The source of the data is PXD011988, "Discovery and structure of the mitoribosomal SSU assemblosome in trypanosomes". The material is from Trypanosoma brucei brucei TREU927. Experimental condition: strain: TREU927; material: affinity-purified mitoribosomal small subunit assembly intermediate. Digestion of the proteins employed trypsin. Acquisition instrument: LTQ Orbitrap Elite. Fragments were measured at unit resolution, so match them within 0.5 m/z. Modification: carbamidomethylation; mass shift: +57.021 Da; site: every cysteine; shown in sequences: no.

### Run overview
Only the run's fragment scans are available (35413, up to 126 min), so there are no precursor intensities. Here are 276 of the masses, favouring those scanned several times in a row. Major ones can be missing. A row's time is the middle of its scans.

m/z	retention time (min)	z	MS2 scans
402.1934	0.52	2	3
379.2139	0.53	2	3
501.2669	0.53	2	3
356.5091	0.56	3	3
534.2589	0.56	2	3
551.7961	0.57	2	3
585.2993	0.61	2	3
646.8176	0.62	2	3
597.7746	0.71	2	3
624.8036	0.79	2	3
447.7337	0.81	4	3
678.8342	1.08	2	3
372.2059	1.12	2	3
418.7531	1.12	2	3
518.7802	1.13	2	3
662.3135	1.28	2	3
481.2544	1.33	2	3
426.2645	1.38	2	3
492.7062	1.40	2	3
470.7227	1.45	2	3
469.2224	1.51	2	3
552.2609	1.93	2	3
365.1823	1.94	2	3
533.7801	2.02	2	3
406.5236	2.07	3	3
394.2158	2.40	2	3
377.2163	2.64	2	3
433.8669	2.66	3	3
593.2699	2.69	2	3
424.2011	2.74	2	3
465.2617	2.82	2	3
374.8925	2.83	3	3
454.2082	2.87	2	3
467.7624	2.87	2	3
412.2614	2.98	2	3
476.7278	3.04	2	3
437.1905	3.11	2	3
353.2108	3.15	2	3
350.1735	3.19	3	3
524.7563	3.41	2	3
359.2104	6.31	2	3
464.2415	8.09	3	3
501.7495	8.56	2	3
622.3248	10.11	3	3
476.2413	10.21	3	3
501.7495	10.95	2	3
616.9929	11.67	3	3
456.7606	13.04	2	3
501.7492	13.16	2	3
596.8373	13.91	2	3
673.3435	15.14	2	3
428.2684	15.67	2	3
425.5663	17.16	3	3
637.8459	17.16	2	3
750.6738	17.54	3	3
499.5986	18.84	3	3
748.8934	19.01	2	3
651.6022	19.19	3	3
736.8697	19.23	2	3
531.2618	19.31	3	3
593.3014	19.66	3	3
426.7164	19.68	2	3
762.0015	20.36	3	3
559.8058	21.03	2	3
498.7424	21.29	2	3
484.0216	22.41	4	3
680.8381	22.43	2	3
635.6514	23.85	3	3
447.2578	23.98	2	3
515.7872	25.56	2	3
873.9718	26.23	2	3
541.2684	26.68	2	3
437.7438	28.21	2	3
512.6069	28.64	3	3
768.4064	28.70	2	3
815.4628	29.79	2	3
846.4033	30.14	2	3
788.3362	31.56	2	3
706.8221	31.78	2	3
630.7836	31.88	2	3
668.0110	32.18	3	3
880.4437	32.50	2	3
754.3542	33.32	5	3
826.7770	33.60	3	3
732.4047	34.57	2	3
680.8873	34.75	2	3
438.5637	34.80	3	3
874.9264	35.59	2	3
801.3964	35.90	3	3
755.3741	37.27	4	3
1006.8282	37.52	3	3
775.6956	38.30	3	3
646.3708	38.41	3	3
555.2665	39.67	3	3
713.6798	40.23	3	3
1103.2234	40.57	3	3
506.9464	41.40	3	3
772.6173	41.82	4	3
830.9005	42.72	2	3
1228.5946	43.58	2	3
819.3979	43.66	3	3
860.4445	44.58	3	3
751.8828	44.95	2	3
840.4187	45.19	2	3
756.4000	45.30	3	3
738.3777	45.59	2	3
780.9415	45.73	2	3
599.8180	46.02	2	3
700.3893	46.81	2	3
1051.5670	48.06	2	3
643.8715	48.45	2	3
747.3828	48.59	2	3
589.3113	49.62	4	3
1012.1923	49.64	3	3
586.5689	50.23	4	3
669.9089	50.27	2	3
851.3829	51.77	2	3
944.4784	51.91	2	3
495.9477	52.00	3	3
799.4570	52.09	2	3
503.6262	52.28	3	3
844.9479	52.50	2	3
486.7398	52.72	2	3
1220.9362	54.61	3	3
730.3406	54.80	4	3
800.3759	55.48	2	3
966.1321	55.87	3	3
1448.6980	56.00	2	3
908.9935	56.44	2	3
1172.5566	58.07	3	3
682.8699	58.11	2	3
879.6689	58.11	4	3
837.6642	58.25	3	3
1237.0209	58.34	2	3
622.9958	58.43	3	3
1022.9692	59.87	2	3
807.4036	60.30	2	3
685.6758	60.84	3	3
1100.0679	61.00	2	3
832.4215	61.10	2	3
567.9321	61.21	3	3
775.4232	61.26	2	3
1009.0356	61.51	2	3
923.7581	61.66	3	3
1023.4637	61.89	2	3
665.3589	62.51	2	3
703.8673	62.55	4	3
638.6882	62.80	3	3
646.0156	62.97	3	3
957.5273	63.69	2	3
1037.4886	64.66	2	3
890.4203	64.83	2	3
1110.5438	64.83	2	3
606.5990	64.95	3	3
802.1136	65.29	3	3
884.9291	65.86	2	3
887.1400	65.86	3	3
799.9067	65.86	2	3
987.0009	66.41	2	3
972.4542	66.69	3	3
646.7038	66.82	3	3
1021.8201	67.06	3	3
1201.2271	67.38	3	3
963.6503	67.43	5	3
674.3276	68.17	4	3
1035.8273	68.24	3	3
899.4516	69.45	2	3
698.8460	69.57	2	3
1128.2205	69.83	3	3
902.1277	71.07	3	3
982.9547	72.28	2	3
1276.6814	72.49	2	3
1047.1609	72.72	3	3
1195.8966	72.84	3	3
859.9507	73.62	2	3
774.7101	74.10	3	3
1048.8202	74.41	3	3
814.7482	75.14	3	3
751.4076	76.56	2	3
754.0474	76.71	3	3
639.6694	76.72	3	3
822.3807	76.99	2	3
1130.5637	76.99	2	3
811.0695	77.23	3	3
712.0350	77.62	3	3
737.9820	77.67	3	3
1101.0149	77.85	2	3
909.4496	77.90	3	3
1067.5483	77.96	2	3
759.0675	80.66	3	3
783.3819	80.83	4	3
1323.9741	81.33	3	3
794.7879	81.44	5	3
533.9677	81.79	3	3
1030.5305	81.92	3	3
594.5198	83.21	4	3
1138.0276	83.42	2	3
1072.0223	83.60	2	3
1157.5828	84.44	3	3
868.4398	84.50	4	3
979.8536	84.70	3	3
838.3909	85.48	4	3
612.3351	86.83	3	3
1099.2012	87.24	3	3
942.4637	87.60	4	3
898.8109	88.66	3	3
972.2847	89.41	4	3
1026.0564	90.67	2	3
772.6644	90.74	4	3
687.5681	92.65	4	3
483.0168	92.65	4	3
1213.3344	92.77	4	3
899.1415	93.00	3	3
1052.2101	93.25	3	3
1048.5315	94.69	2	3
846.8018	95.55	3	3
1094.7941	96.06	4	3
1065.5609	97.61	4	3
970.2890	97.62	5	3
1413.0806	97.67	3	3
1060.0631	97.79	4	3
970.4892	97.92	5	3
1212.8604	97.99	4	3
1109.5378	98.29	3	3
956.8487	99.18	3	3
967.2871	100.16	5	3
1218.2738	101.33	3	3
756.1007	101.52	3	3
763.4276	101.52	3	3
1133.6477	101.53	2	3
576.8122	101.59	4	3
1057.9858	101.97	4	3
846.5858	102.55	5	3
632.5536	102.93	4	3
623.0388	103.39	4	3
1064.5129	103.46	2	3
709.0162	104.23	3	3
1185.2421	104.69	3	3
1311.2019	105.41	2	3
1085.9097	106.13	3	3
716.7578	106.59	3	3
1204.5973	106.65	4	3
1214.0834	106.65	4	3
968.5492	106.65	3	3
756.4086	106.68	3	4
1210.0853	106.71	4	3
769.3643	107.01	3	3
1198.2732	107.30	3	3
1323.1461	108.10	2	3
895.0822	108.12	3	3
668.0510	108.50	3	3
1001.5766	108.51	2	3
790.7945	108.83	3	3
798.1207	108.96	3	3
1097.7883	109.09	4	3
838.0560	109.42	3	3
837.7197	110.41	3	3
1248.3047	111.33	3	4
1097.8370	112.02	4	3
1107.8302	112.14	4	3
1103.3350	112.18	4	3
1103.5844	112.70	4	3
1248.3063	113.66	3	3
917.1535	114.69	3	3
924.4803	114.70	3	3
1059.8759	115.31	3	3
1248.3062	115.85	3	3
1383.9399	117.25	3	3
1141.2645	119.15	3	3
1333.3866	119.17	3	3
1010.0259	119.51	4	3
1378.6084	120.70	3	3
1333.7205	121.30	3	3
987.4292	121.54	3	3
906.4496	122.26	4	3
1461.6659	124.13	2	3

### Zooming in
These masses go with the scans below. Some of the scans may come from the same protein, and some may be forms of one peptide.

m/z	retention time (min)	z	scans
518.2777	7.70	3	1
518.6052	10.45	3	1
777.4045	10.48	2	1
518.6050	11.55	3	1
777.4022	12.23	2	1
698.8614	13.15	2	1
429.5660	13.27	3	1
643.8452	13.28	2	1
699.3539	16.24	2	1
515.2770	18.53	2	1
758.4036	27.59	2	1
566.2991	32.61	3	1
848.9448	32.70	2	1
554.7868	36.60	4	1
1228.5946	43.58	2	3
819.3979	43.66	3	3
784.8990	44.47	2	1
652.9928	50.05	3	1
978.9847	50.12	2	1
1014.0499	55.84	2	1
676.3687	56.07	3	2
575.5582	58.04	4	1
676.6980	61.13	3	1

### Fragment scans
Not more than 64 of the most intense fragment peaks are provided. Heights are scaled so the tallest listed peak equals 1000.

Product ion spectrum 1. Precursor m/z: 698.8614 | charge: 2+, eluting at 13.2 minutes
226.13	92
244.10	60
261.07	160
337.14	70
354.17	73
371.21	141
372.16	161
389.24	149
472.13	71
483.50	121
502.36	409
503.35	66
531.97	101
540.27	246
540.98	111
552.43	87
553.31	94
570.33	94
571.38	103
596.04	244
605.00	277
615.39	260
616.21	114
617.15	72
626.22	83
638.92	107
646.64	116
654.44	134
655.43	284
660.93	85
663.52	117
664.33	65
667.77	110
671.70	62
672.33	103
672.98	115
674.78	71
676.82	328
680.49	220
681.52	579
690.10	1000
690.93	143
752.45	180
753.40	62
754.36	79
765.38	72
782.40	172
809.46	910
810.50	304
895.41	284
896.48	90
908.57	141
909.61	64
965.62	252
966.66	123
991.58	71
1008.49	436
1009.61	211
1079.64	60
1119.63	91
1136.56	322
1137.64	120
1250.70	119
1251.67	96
Proposed peptides: {"STENGVGHLLQNK": 0.99}
Source protein: Uncharacterized protein (30M24.380, Q586P5)
Fragment ions: 690.10 (prec-H2O(2+)), 809.46 (y7), 1008.49 (b10), 502.36 (y4), 1136.56 (b11), 810.50 (y7 M+1), 655.43 (y12(2+)), 895.41 (b9), 605.00 (y11(2+)), 615.39 (y5), 965.62 (y9), 540.27 (y10(2+)), 1009.61 (b10 M+1), 752.45 (y6), 782.40 (b8), 372.16 (y3-NH3), 261.07 (y2), 389.24 (y3), 908.57 (y8), 371.21 (y3-H2O), 966.66 (y9 M+1), 483.50 (y9(2+)), 1137.64 (b11 M+1), 1250.70 (b12), 616.21 (y5 M+1), 1251.67 (b12 M+1), 570.33 (b6-H2O), 1119.63 (b11-NH3), 896.48 (b9 M+1), 754.36 (a8), 765.38 (b8-NH3), 472.13 (b5-NH3), 991.58 (b10-NH3), 503.35 (y4 M+1), 909.61 (y8 M+1), 753.40 (y6 M+1), 1079.64 (y10), 244.10 (y2-NH3)

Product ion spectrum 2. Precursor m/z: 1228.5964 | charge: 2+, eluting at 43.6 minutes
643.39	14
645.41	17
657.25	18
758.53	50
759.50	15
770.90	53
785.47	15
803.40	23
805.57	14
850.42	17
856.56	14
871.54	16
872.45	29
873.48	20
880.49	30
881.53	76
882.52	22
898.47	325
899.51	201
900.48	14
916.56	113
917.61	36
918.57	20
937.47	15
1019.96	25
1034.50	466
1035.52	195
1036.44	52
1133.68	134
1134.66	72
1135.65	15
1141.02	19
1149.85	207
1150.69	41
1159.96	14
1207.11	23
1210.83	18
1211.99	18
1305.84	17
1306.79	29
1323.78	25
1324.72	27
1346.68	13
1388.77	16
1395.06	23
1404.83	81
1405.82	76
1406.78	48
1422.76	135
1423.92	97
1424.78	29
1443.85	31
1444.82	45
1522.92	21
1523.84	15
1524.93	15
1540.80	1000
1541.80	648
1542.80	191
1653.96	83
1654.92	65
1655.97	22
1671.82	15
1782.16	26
Proposed peptides: {"GTPYGAQQLPPNVVPSSMEEAQR": 0.99}
Source protein: Uncharacterized protein (30M24.380, Q586P5)
Fragment ions: 1540.80 (y14), 1541.80 (y14 M+1), 1034.50 (y9), 898.47 (b9-H2O), 1149.85 (y21(2+)), 1035.52 (y9 M+1), 1422.76 (b14), 1133.68 (y10), 916.56 (b9), 1423.92 (b14 M+1), 1653.96 (y15), 1404.83 (b14-H2O), 1134.66 (y10 M+1), 1654.92 (y15 M+1), 770.90 (y14(2+)), 917.61 (b9 M+1), 1443.85 (y13), 1306.79 (b13-NH3), 1323.78 (b13), 803.40 (b8), 1522.92 (y14-H2O), 850.42 (y7), 937.47 (y8), 785.47 (b8-H2O)

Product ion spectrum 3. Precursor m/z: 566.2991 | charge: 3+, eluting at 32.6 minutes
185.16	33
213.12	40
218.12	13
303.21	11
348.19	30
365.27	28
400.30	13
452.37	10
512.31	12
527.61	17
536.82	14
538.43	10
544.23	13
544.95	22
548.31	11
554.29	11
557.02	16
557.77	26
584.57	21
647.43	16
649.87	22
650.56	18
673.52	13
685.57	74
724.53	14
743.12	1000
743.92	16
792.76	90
Proposed peptides: {"IVDAMLFQQNAYRK": 0.99}
Source protein: Uncharacterized protein (30M24.380, Q586P5)
Fragment ions: 743.12 (y12(2+)), 792.76 (y13(2+)), 685.57 (y11(2+)), 213.12 (b2), 185.16 (a2), 649.87 (y10(2+)), 584.57 (y9(2+))

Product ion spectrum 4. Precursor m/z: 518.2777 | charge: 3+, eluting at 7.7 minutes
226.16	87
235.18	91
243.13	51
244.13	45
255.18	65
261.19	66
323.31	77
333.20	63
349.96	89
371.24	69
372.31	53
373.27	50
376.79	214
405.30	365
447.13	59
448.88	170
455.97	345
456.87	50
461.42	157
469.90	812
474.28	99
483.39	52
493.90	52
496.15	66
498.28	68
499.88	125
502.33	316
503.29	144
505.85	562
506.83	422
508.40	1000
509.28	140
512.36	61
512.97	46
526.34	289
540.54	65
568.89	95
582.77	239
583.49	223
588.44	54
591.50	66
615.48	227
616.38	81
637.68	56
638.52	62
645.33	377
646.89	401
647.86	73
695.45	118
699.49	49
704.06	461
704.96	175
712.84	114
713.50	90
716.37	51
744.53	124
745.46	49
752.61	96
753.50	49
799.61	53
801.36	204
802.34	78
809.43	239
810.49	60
Relative to scan 1, the neutral mass is about 156.10 Da heavier. Recurring here: that scan's y2, y4, y5, y6, y7, y9(2+) and y10(2+).
Proposed peptides: {"RSTENGVGHLLQNK": 0.99}
Source protein: Uncharacterized protein (30M24.380, Q586P5)
Fragment ions: 469.90 (b9(2+) or b13(3+)), 704.06 (b13(2+)), 646.89 (b12(2+)), 645.33 (b6), 405.30 (y7(2+)), 502.33 (y4), 526.34 (b10(2+)), 582.77 (b11(2+)), 809.43 (y7), 615.48 (y5), 376.79 (y6(2+)), 801.36 (b8), 503.29 (y4 M+1), 744.53 (b7), 474.28 (b4), 752.61 (y6), 226.16 (b2-H2O), 616.38 (y5 M+1), 802.34 (b8 M+1), 371.24 (y3-H2O), 261.19 (y2), 540.54 (y10(2+)), 810.49 (y7 M+1), 588.44 (b5), 483.39 (y9(2+)), 745.46 (b7 M+1), 753.50 (y6 M+1)

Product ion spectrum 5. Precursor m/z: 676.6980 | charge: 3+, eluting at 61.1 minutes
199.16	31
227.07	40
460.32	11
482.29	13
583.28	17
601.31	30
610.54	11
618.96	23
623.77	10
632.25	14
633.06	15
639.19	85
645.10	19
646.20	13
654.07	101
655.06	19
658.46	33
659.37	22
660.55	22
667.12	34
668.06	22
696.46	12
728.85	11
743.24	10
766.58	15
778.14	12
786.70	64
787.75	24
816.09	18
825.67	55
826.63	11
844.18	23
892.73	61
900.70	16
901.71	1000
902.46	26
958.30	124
Proposed peptides: {"ILN[+0.9840]DSFTAENLLITHGLR": 0.60, "ILNDSFTAEN[+0.9840]LLITHGLR": 0.30}
The fragments leave the site open.
Source protein: Uncharacterized protein (30M24.380, Q586P5)
Fragment ions, assuming the first: 901.71 (y16(2+)), 958.30 (y17(2+)), 639.19 (y17(3+)), 786.70 (y14(2+)), 227.07 (b2), 667.12 (b12(2+)), 199.16 (a2), 618.96 (y11(2+)), 844.18 (y15(2+)), 660.55 (y12-H2O(2+))

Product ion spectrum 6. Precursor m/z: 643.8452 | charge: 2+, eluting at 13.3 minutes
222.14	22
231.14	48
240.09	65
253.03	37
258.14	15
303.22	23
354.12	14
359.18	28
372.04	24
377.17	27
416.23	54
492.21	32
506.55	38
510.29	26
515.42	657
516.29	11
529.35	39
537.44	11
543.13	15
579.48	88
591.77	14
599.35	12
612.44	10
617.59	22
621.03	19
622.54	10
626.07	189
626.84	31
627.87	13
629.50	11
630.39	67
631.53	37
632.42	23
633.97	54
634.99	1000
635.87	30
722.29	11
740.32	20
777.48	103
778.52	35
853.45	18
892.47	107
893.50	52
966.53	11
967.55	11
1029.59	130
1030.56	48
Proposed peptides: {"EKHDFTILQR": 0.99}
Source protein: Uncharacterized protein (30M24.380, Q586P5)
Fragment ions: 634.99 (prec-H2O(2+)), 515.42 (y8(2+)), 1029.59 (y8), 892.47 (y7), 777.48 (y6), 579.48 (y9(2+)), 630.39 (y5), 240.09 (b2-H2O), 416.23 (y3), 893.50 (y7 M+1), 1030.56 (y8 M+1), 529.35 (y4), 631.53 (y5 M+1), 778.52 (y6 M+1), 492.21 (b4-H2O), 377.17 (b3-H2O), 510.29 (b4), 303.22 (y2), 740.32 (b6-H2O), 853.45 (b7-H2O), 966.53 (b8-H2O)

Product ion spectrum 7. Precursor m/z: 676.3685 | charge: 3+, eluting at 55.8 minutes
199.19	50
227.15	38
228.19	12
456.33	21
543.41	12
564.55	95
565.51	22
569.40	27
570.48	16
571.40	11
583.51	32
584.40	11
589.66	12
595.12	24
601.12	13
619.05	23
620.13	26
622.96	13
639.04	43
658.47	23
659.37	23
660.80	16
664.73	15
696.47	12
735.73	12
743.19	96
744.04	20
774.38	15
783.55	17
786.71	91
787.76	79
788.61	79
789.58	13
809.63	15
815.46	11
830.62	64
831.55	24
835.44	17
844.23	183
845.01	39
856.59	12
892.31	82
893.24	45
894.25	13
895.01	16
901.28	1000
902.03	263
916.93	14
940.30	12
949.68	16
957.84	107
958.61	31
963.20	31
Proposed peptides: {"ILNDSFTAENLLITHGLR": 0.99}
Source protein: Uncharacterized protein (30M24.380, Q586P5)
Fragment ions: 901.28 (y16(2+)), 844.23 (y15(2+)), 957.84 (y17(2+)), 743.19 (y13(2+)), 786.71 (y14(2+)), 892.31 (y16-H2O(2+) or y16-NH3(2+)), 199.19 (a2), 227.15 (b2), 619.05 (y11(2+)), 456.33 (b4)

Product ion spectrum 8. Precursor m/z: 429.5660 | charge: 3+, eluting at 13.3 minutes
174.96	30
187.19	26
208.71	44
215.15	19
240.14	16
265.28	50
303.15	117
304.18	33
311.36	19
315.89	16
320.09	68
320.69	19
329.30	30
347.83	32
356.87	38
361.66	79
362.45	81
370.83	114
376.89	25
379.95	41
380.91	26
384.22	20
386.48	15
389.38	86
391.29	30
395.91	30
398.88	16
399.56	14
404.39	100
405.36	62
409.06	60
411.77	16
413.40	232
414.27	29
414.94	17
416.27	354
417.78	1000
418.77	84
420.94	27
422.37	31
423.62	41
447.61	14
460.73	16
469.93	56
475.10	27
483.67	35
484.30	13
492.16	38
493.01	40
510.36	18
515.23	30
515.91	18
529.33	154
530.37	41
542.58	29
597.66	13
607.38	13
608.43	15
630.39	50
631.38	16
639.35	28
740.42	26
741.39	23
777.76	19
The same neutral mass as scan 6, in a different charge state and at about the same time. Shared peaks include that scan's y2, y3, y4, y5 and y8(2+).
Proposed peptides: {"EKHDFTILQR": 0.99}
Source protein: Uncharacterized protein (30M24.380, Q586P5)
Fragment ions: 416.27 (y3), 529.33 (y4), 303.15 (y2), 370.83 (b6-H2O(2+)), 389.38 (y6(2+)), 630.39 (y5), 530.37 (y4 M+1), 492.16 (b4-H2O), 515.23 (y8(2+)), 174.96 (y1), 631.38 (y5 M+1)

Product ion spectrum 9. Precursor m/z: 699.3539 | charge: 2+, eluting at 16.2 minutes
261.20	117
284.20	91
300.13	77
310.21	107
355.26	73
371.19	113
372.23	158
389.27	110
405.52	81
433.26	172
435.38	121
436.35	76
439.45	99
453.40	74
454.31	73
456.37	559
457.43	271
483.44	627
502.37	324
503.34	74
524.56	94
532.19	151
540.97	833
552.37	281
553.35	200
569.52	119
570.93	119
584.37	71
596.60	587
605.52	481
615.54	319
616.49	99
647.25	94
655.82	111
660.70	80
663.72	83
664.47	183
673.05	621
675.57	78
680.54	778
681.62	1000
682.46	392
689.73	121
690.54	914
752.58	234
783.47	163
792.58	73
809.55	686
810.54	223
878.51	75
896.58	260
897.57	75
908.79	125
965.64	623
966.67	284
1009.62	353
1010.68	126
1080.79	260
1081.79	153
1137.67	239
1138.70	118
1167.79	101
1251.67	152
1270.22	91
Against scan 1, the neutral mass is about 0.98 Da heavier. The peaks in common include scan 1's y3, y4, y5, y6, y7, y8, y9 and y9(2+).
Proposed peptides: {"STEN[+0.9840]GVGHLLQNK": 0.99}
Source protein: Uncharacterized protein (30M24.380, Q586P5)
Fragment ions: 690.54 (prec-H2O(2+)), 540.97 (y10(2+)), 809.55 (y7), 483.44 (y9(2+)), 965.64 (y9), 605.52 (y11(2+)), 1009.62 (b10), 502.37 (y4), 615.54 (y5), 966.67 (y9 M+1), 896.58 (b9), 1080.79 (y10), 1137.67 (b11), 752.58 (y6), 810.54 (y7 M+1), 433.26 (b4), 783.47 (b8), 372.23 (y3-NH3), 1081.79 (y10 M+1), 1251.67 (b12), 1010.68 (b10 M+1), 908.79 (y8), 569.52 (b11(2+)), 1138.70 (b11 M+1), 261.20 (y2), 389.27 (y3), 616.49 (y5 M+1), 405.52 (y7(2+)), 300.13 (b3-H2O), 878.51 (b9-H2O), 897.57 (b9 M+1), 503.34 (y4 M+1), 792.58 (y7-NH3)

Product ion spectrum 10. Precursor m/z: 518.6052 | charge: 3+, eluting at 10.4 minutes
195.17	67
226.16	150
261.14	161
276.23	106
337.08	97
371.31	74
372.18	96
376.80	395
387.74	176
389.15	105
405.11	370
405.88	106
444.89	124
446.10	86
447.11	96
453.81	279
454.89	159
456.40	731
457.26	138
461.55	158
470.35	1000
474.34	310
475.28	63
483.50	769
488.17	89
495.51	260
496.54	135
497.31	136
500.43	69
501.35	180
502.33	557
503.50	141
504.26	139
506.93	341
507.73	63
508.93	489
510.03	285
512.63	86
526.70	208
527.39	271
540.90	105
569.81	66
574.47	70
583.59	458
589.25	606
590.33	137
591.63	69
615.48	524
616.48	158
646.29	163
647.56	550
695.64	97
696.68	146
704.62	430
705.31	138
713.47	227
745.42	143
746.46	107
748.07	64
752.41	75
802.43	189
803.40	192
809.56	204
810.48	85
Compared with scan 4, this peptide measures about 0.98 Da heavier. The peaks in common include scan 4's y4, y5, y6, y6(2+), y7, y7(2+), y9(2+) and y10(2+).
Proposed peptides: {"RSTEN[+0.9840]GVGHLLQNK": 0.98}
Source protein: Uncharacterized protein (30M24.380, Q586P5)
Fragment ions: 470.35 (b9(2+)), 483.50 (y9(2+)), 589.25 (b5), 502.33 (y4), 647.56 (b12(2+)), 615.48 (y5), 583.59 (b11(2+)), 704.62 (b13(2+)), 376.80 (y6(2+)), 405.11 (y7(2+)), 474.34 (b4), 809.56 (y7), 802.43 (b8), 646.29 (b6), 261.14 (y2), 616.48 (y5 M+1), 226.16 (b2-H2O), 745.42 (b7), 503.50 (y4 M+1), 590.33 (b5 M+1), 540.90 (y10(2+)), 810.48 (y7 M+1), 752.41 (y6), 371.31 (y3-H2O), 574.47 (b11-H2O(2+)), 195.17 (y3(2+)), 475.28 (b4 M+1)

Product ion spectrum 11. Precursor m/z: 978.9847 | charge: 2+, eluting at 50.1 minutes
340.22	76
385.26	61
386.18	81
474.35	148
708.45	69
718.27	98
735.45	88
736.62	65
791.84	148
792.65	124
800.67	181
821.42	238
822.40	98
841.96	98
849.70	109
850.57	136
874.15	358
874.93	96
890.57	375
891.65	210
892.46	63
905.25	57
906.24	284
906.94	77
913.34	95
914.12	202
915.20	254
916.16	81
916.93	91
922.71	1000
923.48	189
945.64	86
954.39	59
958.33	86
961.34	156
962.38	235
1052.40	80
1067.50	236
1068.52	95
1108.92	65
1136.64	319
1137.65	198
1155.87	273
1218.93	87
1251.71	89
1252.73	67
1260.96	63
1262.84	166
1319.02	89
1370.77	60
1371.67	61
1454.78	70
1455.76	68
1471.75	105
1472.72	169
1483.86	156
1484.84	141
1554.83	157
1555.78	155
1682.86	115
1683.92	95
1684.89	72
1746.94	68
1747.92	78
Proposed peptides: {"IPFQGYDMDRFLAQQK": 0.99}
Source protein: Uncharacterized protein (30M24.380, Q586P5)
Fragment ions: 922.71 (y15(2+)), 890.57 (y7), 874.15 (y14(2+)), 1136.64 (y9), 821.42 (b7), 1067.50 (b9), 891.65 (y7 M+1), 1137.65 (y9 M+1), 800.67 (y13(2+)), 1554.83 (b13), 1483.86 (b12), 1555.78 (b13 M+1), 474.35 (y4), 1484.84 (b12 M+1), 1682.86 (b14), 1471.75 (y12), 822.40 (b7 M+1), 841.96 (b14(2+)), 1068.52 (b9 M+1), 1683.92 (b14 M+1), 1251.71 (y10), 386.18 (y3-NH3), 1747.92 (y14 M+1), 340.22 (b3-H2O), 1454.78 (y12-NH3), 1746.94 (y14), 1252.73 (y10 M+1), 385.26 (y3-H2O), 1371.67 (b11 M+1), 1370.77 (b11)

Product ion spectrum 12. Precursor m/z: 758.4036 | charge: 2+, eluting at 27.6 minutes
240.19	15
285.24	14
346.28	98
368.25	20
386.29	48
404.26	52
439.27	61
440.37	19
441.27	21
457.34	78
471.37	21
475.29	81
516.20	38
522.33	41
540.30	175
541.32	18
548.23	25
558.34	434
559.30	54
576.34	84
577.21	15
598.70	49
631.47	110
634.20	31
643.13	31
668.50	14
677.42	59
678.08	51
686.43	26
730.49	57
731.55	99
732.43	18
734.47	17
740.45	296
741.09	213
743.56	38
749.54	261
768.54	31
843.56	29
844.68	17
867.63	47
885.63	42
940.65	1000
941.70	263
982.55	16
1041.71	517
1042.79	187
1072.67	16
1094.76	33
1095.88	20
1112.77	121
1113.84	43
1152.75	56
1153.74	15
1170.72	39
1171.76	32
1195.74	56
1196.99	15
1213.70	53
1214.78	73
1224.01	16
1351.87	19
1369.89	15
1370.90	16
Proposed peptides: {"GSSATATPLVDAVAQK": 0.99}
Source protein: Uncharacterized protein (30M24.380, Q586P5)
Fragment ions: 940.65 (y9), 1041.71 (y10), 558.34 (b7-H2O), 941.70 (y9 M+1), 749.54 (prec-H2O(2+)), 1042.79 (y10 M+1), 1112.77 (y11), 631.47 (y6), 346.28 (y3), 576.34 (b7), 475.29 (b6), 457.34 (b6-H2O), 677.42 (y14-H2O(2+)), 730.49 (y7), 1195.74 (y12-H2O), 1152.75 (b13-H2O), 404.26 (b5), 386.29 (b5-H2O), 867.63 (b10-H2O), 1113.84 (y11 M+1), 885.63 (b10), 1170.72 (b13), 1094.76 (y11-H2O), 1171.76 (b13 M+1), 768.54 (b9-H2O), 643.13 (y13(2+)), 843.56 (y8), 686.43 (y14(2+)), 1095.88 (y11-H2O M+1), 844.68 (y8 M+1), 982.55 (b11-H2O), 1153.74 (b13-H2O M+1), 577.21 (b7 M+1), 285.24 (b4-H2O)

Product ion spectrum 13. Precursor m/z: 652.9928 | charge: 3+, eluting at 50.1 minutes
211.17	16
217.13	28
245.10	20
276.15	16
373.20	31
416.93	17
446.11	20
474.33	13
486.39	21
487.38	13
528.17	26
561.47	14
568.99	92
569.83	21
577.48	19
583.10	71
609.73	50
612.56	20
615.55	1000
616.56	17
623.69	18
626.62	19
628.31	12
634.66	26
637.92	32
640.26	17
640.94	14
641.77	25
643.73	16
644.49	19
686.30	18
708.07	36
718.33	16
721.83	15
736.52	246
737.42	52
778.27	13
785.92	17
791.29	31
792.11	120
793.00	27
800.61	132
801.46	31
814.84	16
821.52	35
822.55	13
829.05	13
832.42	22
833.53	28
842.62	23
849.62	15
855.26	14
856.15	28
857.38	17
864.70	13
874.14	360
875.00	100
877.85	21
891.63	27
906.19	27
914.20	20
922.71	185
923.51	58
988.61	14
Same neutral mass as scan 11, in a different charge state and at about the same time. Recurring here: that scan's b7, y13(2+), y14(2+) and y15(2+).
Proposed peptides: {"IPFQGYDMDRFLAQQK": 0.99}
Source protein: Uncharacterized protein (30M24.380, Q586P5)
Fragment ions: 615.55 (y15(3+)), 874.14 (y14(2+)), 736.52 (y12(2+)), 922.71 (y15(2+)), 800.61 (y13(2+)), 568.99 (y9(2+)), 708.07 (y11(2+)), 821.52 (b7), 906.19 (b15(2+)), 486.39 (b4), 612.56 (b10(2+)), 822.55 (b7 M+1)

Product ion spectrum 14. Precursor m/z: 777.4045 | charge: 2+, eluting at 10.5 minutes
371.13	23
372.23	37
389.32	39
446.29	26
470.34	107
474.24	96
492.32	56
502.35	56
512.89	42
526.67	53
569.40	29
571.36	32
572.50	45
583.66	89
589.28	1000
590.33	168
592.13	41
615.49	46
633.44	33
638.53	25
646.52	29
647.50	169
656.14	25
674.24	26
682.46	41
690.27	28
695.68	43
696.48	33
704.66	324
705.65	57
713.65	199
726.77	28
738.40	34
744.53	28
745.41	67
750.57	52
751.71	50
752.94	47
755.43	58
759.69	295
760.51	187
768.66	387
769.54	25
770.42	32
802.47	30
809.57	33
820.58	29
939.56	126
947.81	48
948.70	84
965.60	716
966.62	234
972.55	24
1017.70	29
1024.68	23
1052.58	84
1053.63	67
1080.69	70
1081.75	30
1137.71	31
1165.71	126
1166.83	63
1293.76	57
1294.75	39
The same neutral mass as scan 10, in a different charge state and at about the same time. Shared peaks include scan 10's b7, b8, b9(2+), b11(2+), b13(2+), y4, y5 and y7.
Proposed peptides: {"RSTEN[+0.9840]GVGHLLQNK": 0.99}
Source protein: Uncharacterized protein (30M24.380, Q586P5)
Fragment ions: 589.28 (b5), 965.60 (y9), 768.66 (prec-H2O(2+)), 704.66 (b13(2+)), 966.62 (y9 M+1), 590.33 (b5 M+1), 1165.71 (b11), 939.56 (b9), 470.34 (b9(2+)), 474.24 (b4), 583.66 (b11(2+)), 1052.58 (b10), 1080.69 (y10), 745.41 (b7), 1053.63 (b10 M+1), 1166.83 (b11 M+1), 502.35 (y4), 615.49 (y5), 389.32 (y3), 372.23 (y3-NH3), 809.57 (y7), 571.36 (b5-H2O), 802.47 (b8), 1081.75 (y10 M+1), 446.29 (a4)

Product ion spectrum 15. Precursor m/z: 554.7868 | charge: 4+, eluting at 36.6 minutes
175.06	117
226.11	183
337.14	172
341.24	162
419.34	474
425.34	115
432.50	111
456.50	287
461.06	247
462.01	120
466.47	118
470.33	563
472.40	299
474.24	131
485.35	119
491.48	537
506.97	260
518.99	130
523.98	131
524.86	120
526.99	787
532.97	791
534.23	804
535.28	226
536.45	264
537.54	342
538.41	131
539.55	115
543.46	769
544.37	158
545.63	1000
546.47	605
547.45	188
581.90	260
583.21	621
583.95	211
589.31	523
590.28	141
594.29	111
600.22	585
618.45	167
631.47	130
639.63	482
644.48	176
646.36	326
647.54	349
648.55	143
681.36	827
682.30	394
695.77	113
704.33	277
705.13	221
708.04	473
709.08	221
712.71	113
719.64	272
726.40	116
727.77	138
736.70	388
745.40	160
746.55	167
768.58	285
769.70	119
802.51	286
Relative to scan 14, the neutral mass is about 662.32 Da heavier. The peaks in common include that scan's b4, b5, b7, b8, b9(2+) and b13(2+).
Proposed peptides: {"RSTEN[+0.9840]GVGHLLQNKFDIMR": 0.98}
Source protein: Uncharacterized protein (30M24.380, Q586P5)
Fragment ions: 681.36 (y5), 534.23 (y4), 526.99 (b10(2+)), 543.46 (y14(3+)), 583.21 (y9(2+) or b11(2+)), 600.22 (b16(3+)), 470.33 (b9(2+)), 491.48 (y12(3+)), 589.31 (b5), 639.63 (y10(2+)), 419.34 (y3), 708.04 (y11(2+)), 682.30 (y5 M+1), 736.70 (y12(2+)), 647.54 (b12(2+)), 646.36 (b6), 802.51 (b8), 768.58 (b14(2+)), 704.33 (b13(2+)), 535.28 (y4 M+1), 341.24 (y5(2+)), 745.40 (b7), 590.28 (b5 M+1), 474.24 (b4), 175.06 (y1)

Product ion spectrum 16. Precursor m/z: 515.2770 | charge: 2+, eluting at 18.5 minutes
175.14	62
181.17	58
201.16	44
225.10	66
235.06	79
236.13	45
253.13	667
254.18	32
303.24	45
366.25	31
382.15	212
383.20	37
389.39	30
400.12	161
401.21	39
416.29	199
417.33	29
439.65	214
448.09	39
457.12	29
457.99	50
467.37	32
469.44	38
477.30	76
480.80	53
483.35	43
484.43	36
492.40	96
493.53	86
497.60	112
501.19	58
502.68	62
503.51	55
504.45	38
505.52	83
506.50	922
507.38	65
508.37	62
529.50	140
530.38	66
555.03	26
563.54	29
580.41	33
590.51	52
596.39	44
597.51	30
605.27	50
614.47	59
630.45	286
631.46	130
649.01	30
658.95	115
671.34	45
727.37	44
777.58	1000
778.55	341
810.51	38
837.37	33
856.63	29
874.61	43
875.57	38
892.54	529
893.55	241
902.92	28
Compared with scan 6, this peptide measures about 257.14 Da lighter. Recurring here: that scan's y2, y3, y4, y5, y6 and y7. Shifted by that mass: that scan's b4 to 253.13 (b2 here).
Proposed peptides: {"HDFTILQR": 0.99}
Source protein: Uncharacterized protein (30M24.380, Q586P5)
Fragment ions: 777.58 (y6), 506.50 (prec-H2O(2+)), 253.13 (b2), 892.54 (y7), 778.55 (y6 M+1), 630.45 (y5), 893.55 (y7 M+1), 382.15 (b3-H2O), 416.29 (y3), 400.12 (b3), 529.50 (y4), 631.46 (y5 M+1), 235.06 (b2-H2O), 225.10 (a2), 530.38 (y4 M+1), 175.14 (y1), 614.47 (b5), 501.19 (b4), 303.24 (y2), 596.39 (b5-H2O), 727.37 (b6), 874.61 (y7-H2O), 401.21 (b3 M+1), 837.37 (b7-H2O), 417.33 (y3 M+1)

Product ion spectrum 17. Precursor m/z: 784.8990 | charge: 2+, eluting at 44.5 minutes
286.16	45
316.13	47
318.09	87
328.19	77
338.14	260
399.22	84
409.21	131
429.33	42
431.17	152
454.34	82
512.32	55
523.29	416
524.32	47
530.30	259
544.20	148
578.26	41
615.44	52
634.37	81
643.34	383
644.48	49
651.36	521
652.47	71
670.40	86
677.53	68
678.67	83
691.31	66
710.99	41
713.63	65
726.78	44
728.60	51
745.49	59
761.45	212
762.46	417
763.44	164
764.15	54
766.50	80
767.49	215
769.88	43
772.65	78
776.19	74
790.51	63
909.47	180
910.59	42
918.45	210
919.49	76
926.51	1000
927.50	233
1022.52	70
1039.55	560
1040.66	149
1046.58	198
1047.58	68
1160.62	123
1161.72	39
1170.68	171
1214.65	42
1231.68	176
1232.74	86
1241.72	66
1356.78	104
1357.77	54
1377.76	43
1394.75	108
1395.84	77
Proposed peptides: {"IVDAMLFQQNAYR": 0.99}
Source protein: Uncharacterized protein (30M24.380, Q586P5)
Fragment ions: 926.51 (y7), 1039.55 (y8), 651.36 (y5), 762.46 (a7 or y6-NH3), 523.29 (y4), 643.34 (b6), 338.14 (y2), 530.30 (b5), 927.50 (y7 M+1), 761.45 (y6-H2O), 918.45 (b8), 1046.58 (b9), 909.47 (y7-NH3), 1231.68 (b11), 1170.68 (y9), 1040.66 (y8 M+1), 409.21 (y3), 1160.62 (b10), 1394.75 (b12), 1356.78 (y11), 1232.74 (b11 M+1), 399.22 (b4), 634.37 (y5-NH3), 1395.84 (b12 M+1), 328.19 (b3), 919.49 (b8 M+1), 652.47 (y5 M+1), 1022.52 (y8-NH3), 1047.58 (b9 M+1), 1241.72 (y10), 790.51 (b7), 512.32 (b5-H2O), 1357.77 (y11 M+1), 615.44 (a6), 728.60 (y12(2+)), 644.48 (b6 M+1), 524.32 (y4 M+1), 1377.76 (b12-NH3), 1214.65 (b11-NH3), 910.59 (y7-NH3 M+1), 1161.72 (b10 M+1)

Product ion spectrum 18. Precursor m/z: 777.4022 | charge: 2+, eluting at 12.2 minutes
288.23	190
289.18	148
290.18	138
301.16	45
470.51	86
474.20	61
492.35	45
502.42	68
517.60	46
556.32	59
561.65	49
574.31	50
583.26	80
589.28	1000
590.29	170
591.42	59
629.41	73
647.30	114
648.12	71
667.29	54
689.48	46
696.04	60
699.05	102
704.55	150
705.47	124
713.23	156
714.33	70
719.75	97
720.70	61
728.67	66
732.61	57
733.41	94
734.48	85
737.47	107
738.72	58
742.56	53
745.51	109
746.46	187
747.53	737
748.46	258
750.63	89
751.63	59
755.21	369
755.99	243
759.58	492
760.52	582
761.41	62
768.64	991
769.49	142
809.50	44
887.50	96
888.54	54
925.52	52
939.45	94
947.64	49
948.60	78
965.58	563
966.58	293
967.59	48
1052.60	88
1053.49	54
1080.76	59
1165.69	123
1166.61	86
The same neutral mass as scan 10, in a different charge state, but 2 min later. The peaks in common include that scan's b4, b5, b7, b9(2+), b13(2+), y4 and y7.
Proposed peptides: {"RSTEN[+0.9840]GVGHLLQNK": 0.99}
Source protein: Uncharacterized protein (30M24.380, Q586P5)
Fragment ions: 589.28 (b5), 768.64 (prec-H2O(2+)), 965.58 (y9), 966.58 (y9 M+1), 590.29 (b5 M+1), 704.55 (b13(2+)), 1165.69 (b11), 745.51 (b7), 939.45 (b9), 1052.60 (b10), 1166.61 (b11 M+1), 470.51 (b9(2+)), 948.60 (y9-NH3), 629.41 (b6-NH3), 502.42 (y4), 474.20 (b4), 1080.76 (y10), 1053.49 (b10 M+1), 947.64 (y9-H2O), 809.50 (y7)

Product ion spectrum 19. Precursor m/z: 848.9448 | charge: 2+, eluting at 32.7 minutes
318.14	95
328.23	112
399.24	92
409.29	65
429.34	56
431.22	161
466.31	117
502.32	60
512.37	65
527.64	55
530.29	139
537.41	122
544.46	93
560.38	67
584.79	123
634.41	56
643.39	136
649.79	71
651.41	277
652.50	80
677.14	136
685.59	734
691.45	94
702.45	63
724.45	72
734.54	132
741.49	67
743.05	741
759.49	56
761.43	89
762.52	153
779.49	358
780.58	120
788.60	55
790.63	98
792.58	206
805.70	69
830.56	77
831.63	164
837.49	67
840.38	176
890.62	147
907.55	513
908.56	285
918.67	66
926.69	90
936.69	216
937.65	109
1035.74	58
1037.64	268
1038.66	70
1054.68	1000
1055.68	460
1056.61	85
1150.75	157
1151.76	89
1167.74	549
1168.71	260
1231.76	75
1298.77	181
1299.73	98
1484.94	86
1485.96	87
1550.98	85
The same neutral mass as scan 3, at another charge and at about the same time. Shared peaks include that scan's y10(2+), y11(2+), y12(2+) and y13(2+).
Proposed peptides: {"IVDAMLFQQNAYRK": 0.99}
Source protein: Uncharacterized protein (30M24.380, Q586P5)
Fragment ions: 1054.68 (y8), 743.05 (y12(2+)), 685.59 (y11(2+)), 1167.74 (y9), 907.55 (y7), 1055.68 (y8 M+1), 779.49 (y6), 908.56 (y7 M+1), 651.41 (y5), 1037.64 (y8-NH3), 1168.71 (y9 M+1), 792.58 (y13(2+)), 1298.77 (y10), 1150.75 (y9-NH3), 762.52 (a7 or y6-NH3), 530.29 (b5), 643.39 (b6), 537.41 (y4), 780.58 (y6 M+1), 466.31 (y3), 328.23 (b3), 1299.73 (y10 M+1), 399.24 (b4), 761.43 (y6-H2O), 1151.76 (y9-NH3 M+1), 1485.96 (y12 M+1), 1484.94 (y12), 1550.98 (b13), 652.50 (y5 M+1), 1231.76 (b11), 649.79 (y10(2+)), 1038.66 (y8-NH3 M+1), 918.67 (b8), 512.37 (b5-H2O), 502.32 (a5), 634.41 (y5-NH3)

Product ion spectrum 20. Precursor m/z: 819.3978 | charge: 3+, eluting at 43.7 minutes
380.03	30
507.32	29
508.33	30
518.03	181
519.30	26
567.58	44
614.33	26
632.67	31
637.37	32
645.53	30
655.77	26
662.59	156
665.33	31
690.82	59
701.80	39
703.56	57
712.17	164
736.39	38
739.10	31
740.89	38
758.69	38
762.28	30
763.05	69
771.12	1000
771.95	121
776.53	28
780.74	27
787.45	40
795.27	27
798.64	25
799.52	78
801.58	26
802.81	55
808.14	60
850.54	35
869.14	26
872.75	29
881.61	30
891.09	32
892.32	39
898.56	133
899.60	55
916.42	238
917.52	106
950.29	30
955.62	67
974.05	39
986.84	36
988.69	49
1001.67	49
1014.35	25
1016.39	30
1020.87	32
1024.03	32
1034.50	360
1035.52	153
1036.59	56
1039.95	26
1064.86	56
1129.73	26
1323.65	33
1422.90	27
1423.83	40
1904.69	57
Same neutral mass as scan 2, in a different charge state and at about the same time. Recurring here: scan 2's b9, b13, b14, y7, y9 and y14(2+).
Proposed peptides: {"GTPYGAQQLPPNVVPSSMEEAQR": 0.90}
Source protein: Uncharacterized protein (30M24.380, Q586P5)
Fragment ions: 771.12 (y14(2+)), 1034.50 (y9), 916.42 (b9), 518.03 (y9(2+)), 712.17 (b14(2+)), 662.59 (b13(2+)), 1035.52 (y9 M+1), 898.56 (b9-H2O), 917.52 (b9 M+1), 955.62 (y17(2+)), 899.60 (b9-H2O M+1), 850.54 (y7), 1323.65 (b13), 1016.39 (y9-H2O), 1422.90 (b14), 614.33 (y5-H2O)

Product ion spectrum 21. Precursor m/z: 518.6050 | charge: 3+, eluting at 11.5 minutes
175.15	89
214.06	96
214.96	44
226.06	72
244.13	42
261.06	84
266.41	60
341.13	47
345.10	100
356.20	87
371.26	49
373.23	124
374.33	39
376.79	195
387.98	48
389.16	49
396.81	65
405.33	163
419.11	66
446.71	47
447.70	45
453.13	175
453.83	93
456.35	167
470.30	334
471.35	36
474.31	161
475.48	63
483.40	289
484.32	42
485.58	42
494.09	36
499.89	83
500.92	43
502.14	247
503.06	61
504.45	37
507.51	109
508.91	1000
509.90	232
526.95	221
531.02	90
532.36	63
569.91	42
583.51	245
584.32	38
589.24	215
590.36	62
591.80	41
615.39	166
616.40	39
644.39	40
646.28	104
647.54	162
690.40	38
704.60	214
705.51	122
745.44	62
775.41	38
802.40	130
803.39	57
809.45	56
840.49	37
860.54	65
The same precursor as scan 10. Recurring here: that scan's b12(2+), b13(2+), y2, y5, y6(2+), y7, y7(2+) and y9(2+).
Proposed peptides: {"RSTEN[+0.9840]GVGHLLQNK": 0.98}
Source protein: Uncharacterized protein (30M24.380, Q586P5)
Fragment ions: 470.30 (b9(2+)), 483.40 (y9(2+)), 583.51 (b11(2+)), 526.95 (b10(2+)), 589.24 (b5), 704.60 (b13(2+)), 376.79 (y6(2+)), 615.39 (y5), 405.33 (y7(2+)), 647.54 (b12(2+)), 474.31 (b4), 802.40 (b8), 373.23 (b7(2+)), 646.28 (b6), 345.10 (b3), 261.06 (y2), 475.48 (b4 M+1), 745.44 (b7), 590.36 (b5 M+1), 803.39 (b8 M+1), 809.45 (y7), 389.16 (y3), 616.40 (y5 M+1)

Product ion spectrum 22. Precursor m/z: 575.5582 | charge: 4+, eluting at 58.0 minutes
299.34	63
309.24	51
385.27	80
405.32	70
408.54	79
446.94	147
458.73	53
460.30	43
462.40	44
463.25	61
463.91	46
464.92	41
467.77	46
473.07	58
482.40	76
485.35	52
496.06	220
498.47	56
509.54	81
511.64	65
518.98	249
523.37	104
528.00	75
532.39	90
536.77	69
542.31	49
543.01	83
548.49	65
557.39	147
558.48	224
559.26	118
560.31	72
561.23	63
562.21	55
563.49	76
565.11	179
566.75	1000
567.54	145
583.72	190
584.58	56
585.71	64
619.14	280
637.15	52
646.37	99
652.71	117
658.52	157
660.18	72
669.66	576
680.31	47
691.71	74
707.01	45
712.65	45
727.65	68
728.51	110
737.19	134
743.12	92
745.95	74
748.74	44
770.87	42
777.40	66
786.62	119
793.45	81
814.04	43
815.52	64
Compared with scan 7, this peptide measures about 272.12 Da heavier. Shared peaks include that scan's y11(2+), y13(2+) and y14(2+). Moved by the same mass: that scan's b4 to 728.51 (b6 here).
Proposed peptides: {"DRILN[+0.9840]DSFTAENLLITHGLR": 0.80, "DRILNDSFTAEN[+0.9840]LLITHGLR": 0.05, "anything else": 0.15}
The fragments leave the site open.
Source protein: Uncharacterized protein (30M24.380, Q586P5)
Fragment ions, assuming the first: 669.66 (y12(2+)), 619.14 (y11(2+)), 518.98 (y9(2+) or y14-H2O(3+)), 496.06 (y13(3+)), 583.72 (y10(2+)), 446.94 (y12(3+)), 737.19 (b13-H2O(2+)), 786.62 (y14(2+)), 652.71 (b17(3+)), 728.51 (b6), 743.12 (y13(2+)), 532.39 (b9(2+)), 385.27 (b3), 482.40 (y4), 815.52 (b7), 498.47 (b4)

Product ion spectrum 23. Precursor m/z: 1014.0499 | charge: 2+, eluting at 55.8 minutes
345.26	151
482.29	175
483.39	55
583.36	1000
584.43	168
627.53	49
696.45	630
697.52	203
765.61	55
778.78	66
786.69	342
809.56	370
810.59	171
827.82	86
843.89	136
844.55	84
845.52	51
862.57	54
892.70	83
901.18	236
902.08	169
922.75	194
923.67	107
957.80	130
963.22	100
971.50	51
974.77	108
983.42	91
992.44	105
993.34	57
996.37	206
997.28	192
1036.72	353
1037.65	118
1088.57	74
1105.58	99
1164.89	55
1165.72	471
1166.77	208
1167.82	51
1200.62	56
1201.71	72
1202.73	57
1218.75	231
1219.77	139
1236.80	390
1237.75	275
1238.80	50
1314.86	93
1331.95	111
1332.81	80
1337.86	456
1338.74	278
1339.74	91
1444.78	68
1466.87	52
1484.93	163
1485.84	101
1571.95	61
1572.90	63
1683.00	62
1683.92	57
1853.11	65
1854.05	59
The same neutral mass as scan 7, at another charge and at about the same time. Recurring here: scan 7's y14(2+), y15(2+), y16(2+) and y17(2+).
Proposed peptides: {"ILNDSFTAENLLITHGLR": 0.99}
Source protein: Uncharacterized protein (30M24.380, Q586P5)
Fragment ions: 583.36 (y5), 696.45 (y6), 1165.72 (y10), 1337.86 (y12), 1236.80 (y11), 809.56 (y7), 1036.72 (y9), 786.69 (y14(2+)), 1338.74 (y12 M+1), 1237.75 (y11 M+1), 901.18 (y16(2+)), 1218.75 (b11 or y11-H2O), 1166.77 (y10 M+1), 697.52 (y6 M+1), 922.75 (y8), 482.29 (y4), 810.59 (y7 M+1), 584.43 (y5 M+1), 1484.93 (y13), 345.26 (y3), 843.89 (y15(2+)), 957.80 (y17(2+)), 1037.65 (y9 M+1), 923.67 (y8 M+1), 1485.84 (y13 M+1), 1105.58 (b10), 1088.57 (b10-NH3), 1201.71 (b11-NH3), 1444.78 (b13), 1853.11 (b17), 1572.90 (y14 M+1), 1683.00 (b15), 1571.95 (y14), 1854.05 (b17 M+1), 1202.73 (b11-NH3 M+1), 1683.92 (b15 M+1), 1200.62 (b11-H2O), 483.39 (y4 M+1), 862.57 (b8), 1466.87 (y13-H2O)

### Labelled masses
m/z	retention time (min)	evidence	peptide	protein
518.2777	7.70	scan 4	RSTENGVGHLLQNK	30M24.380
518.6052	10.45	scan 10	RSTEN[+0.9840]GVGHLLQNK	30M24.380
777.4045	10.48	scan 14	RSTEN[+0.9840]GVGHLLQNK	30M24.380
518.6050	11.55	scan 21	RSTEN[+0.9840]GVGHLLQNK	30M24.380
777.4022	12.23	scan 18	RSTEN[+0.9840]GVGHLLQNK	30M24.380
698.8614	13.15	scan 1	STENGVGHLLQNK	30M24.380
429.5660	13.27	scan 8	EKHDFTILQR	30M24.380
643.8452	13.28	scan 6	EKHDFTILQR	30M24.380
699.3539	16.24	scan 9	STEN[+0.9840]GVGHLLQNK	30M24.380
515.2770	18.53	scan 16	HDFTILQR	30M24.380
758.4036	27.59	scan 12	GSSATATPLVDAVAQK	30M24.380
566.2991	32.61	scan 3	IVDAMLFQQNAYRK	30M24.380
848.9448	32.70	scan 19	IVDAMLFQQNAYRK	30M24.380
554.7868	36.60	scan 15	RSTEN[+0.9840]GVGHLLQNKFDIMR	30M24.380
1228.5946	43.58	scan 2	GTPYGAQQLPPNVVPSSMEEAQR	30M24.380
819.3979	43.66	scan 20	GTPYGAQQLPPNVVPSSMEEAQR	30M24.380
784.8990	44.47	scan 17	IVDAMLFQQNAYR	30M24.380
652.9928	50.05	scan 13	IPFQGYDMDRFLAQQK	30M24.380
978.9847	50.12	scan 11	IPFQGYDMDRFLAQQK	30M24.380
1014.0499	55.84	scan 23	ILNDSFTAENLLITHGLR	30M24.380
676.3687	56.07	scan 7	ILNDSFTAENLLITHGLR	30M24.380
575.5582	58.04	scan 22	DRILN[+0.9840]DSFTAENLLITHGLR (site uncertain)	30M24.380
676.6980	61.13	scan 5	ILN[+0.9840]DSFTAENLLITHGLR (site uncertain)	30M24.380

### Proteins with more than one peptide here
- Scans 1, 2, 3, 4, 5, 6, 7, 8, 9, 10, 11, 12, 13, 14, 15, 16, 17, 18, 19, 20, 21, 22 and 23: 12 peptides of Uncharacterized protein (30M24.380, Q586P5). These scans cover residues 243-262, 265-274, 278-316, 320-335, 407-420 and 433-451 of its 1181 residues.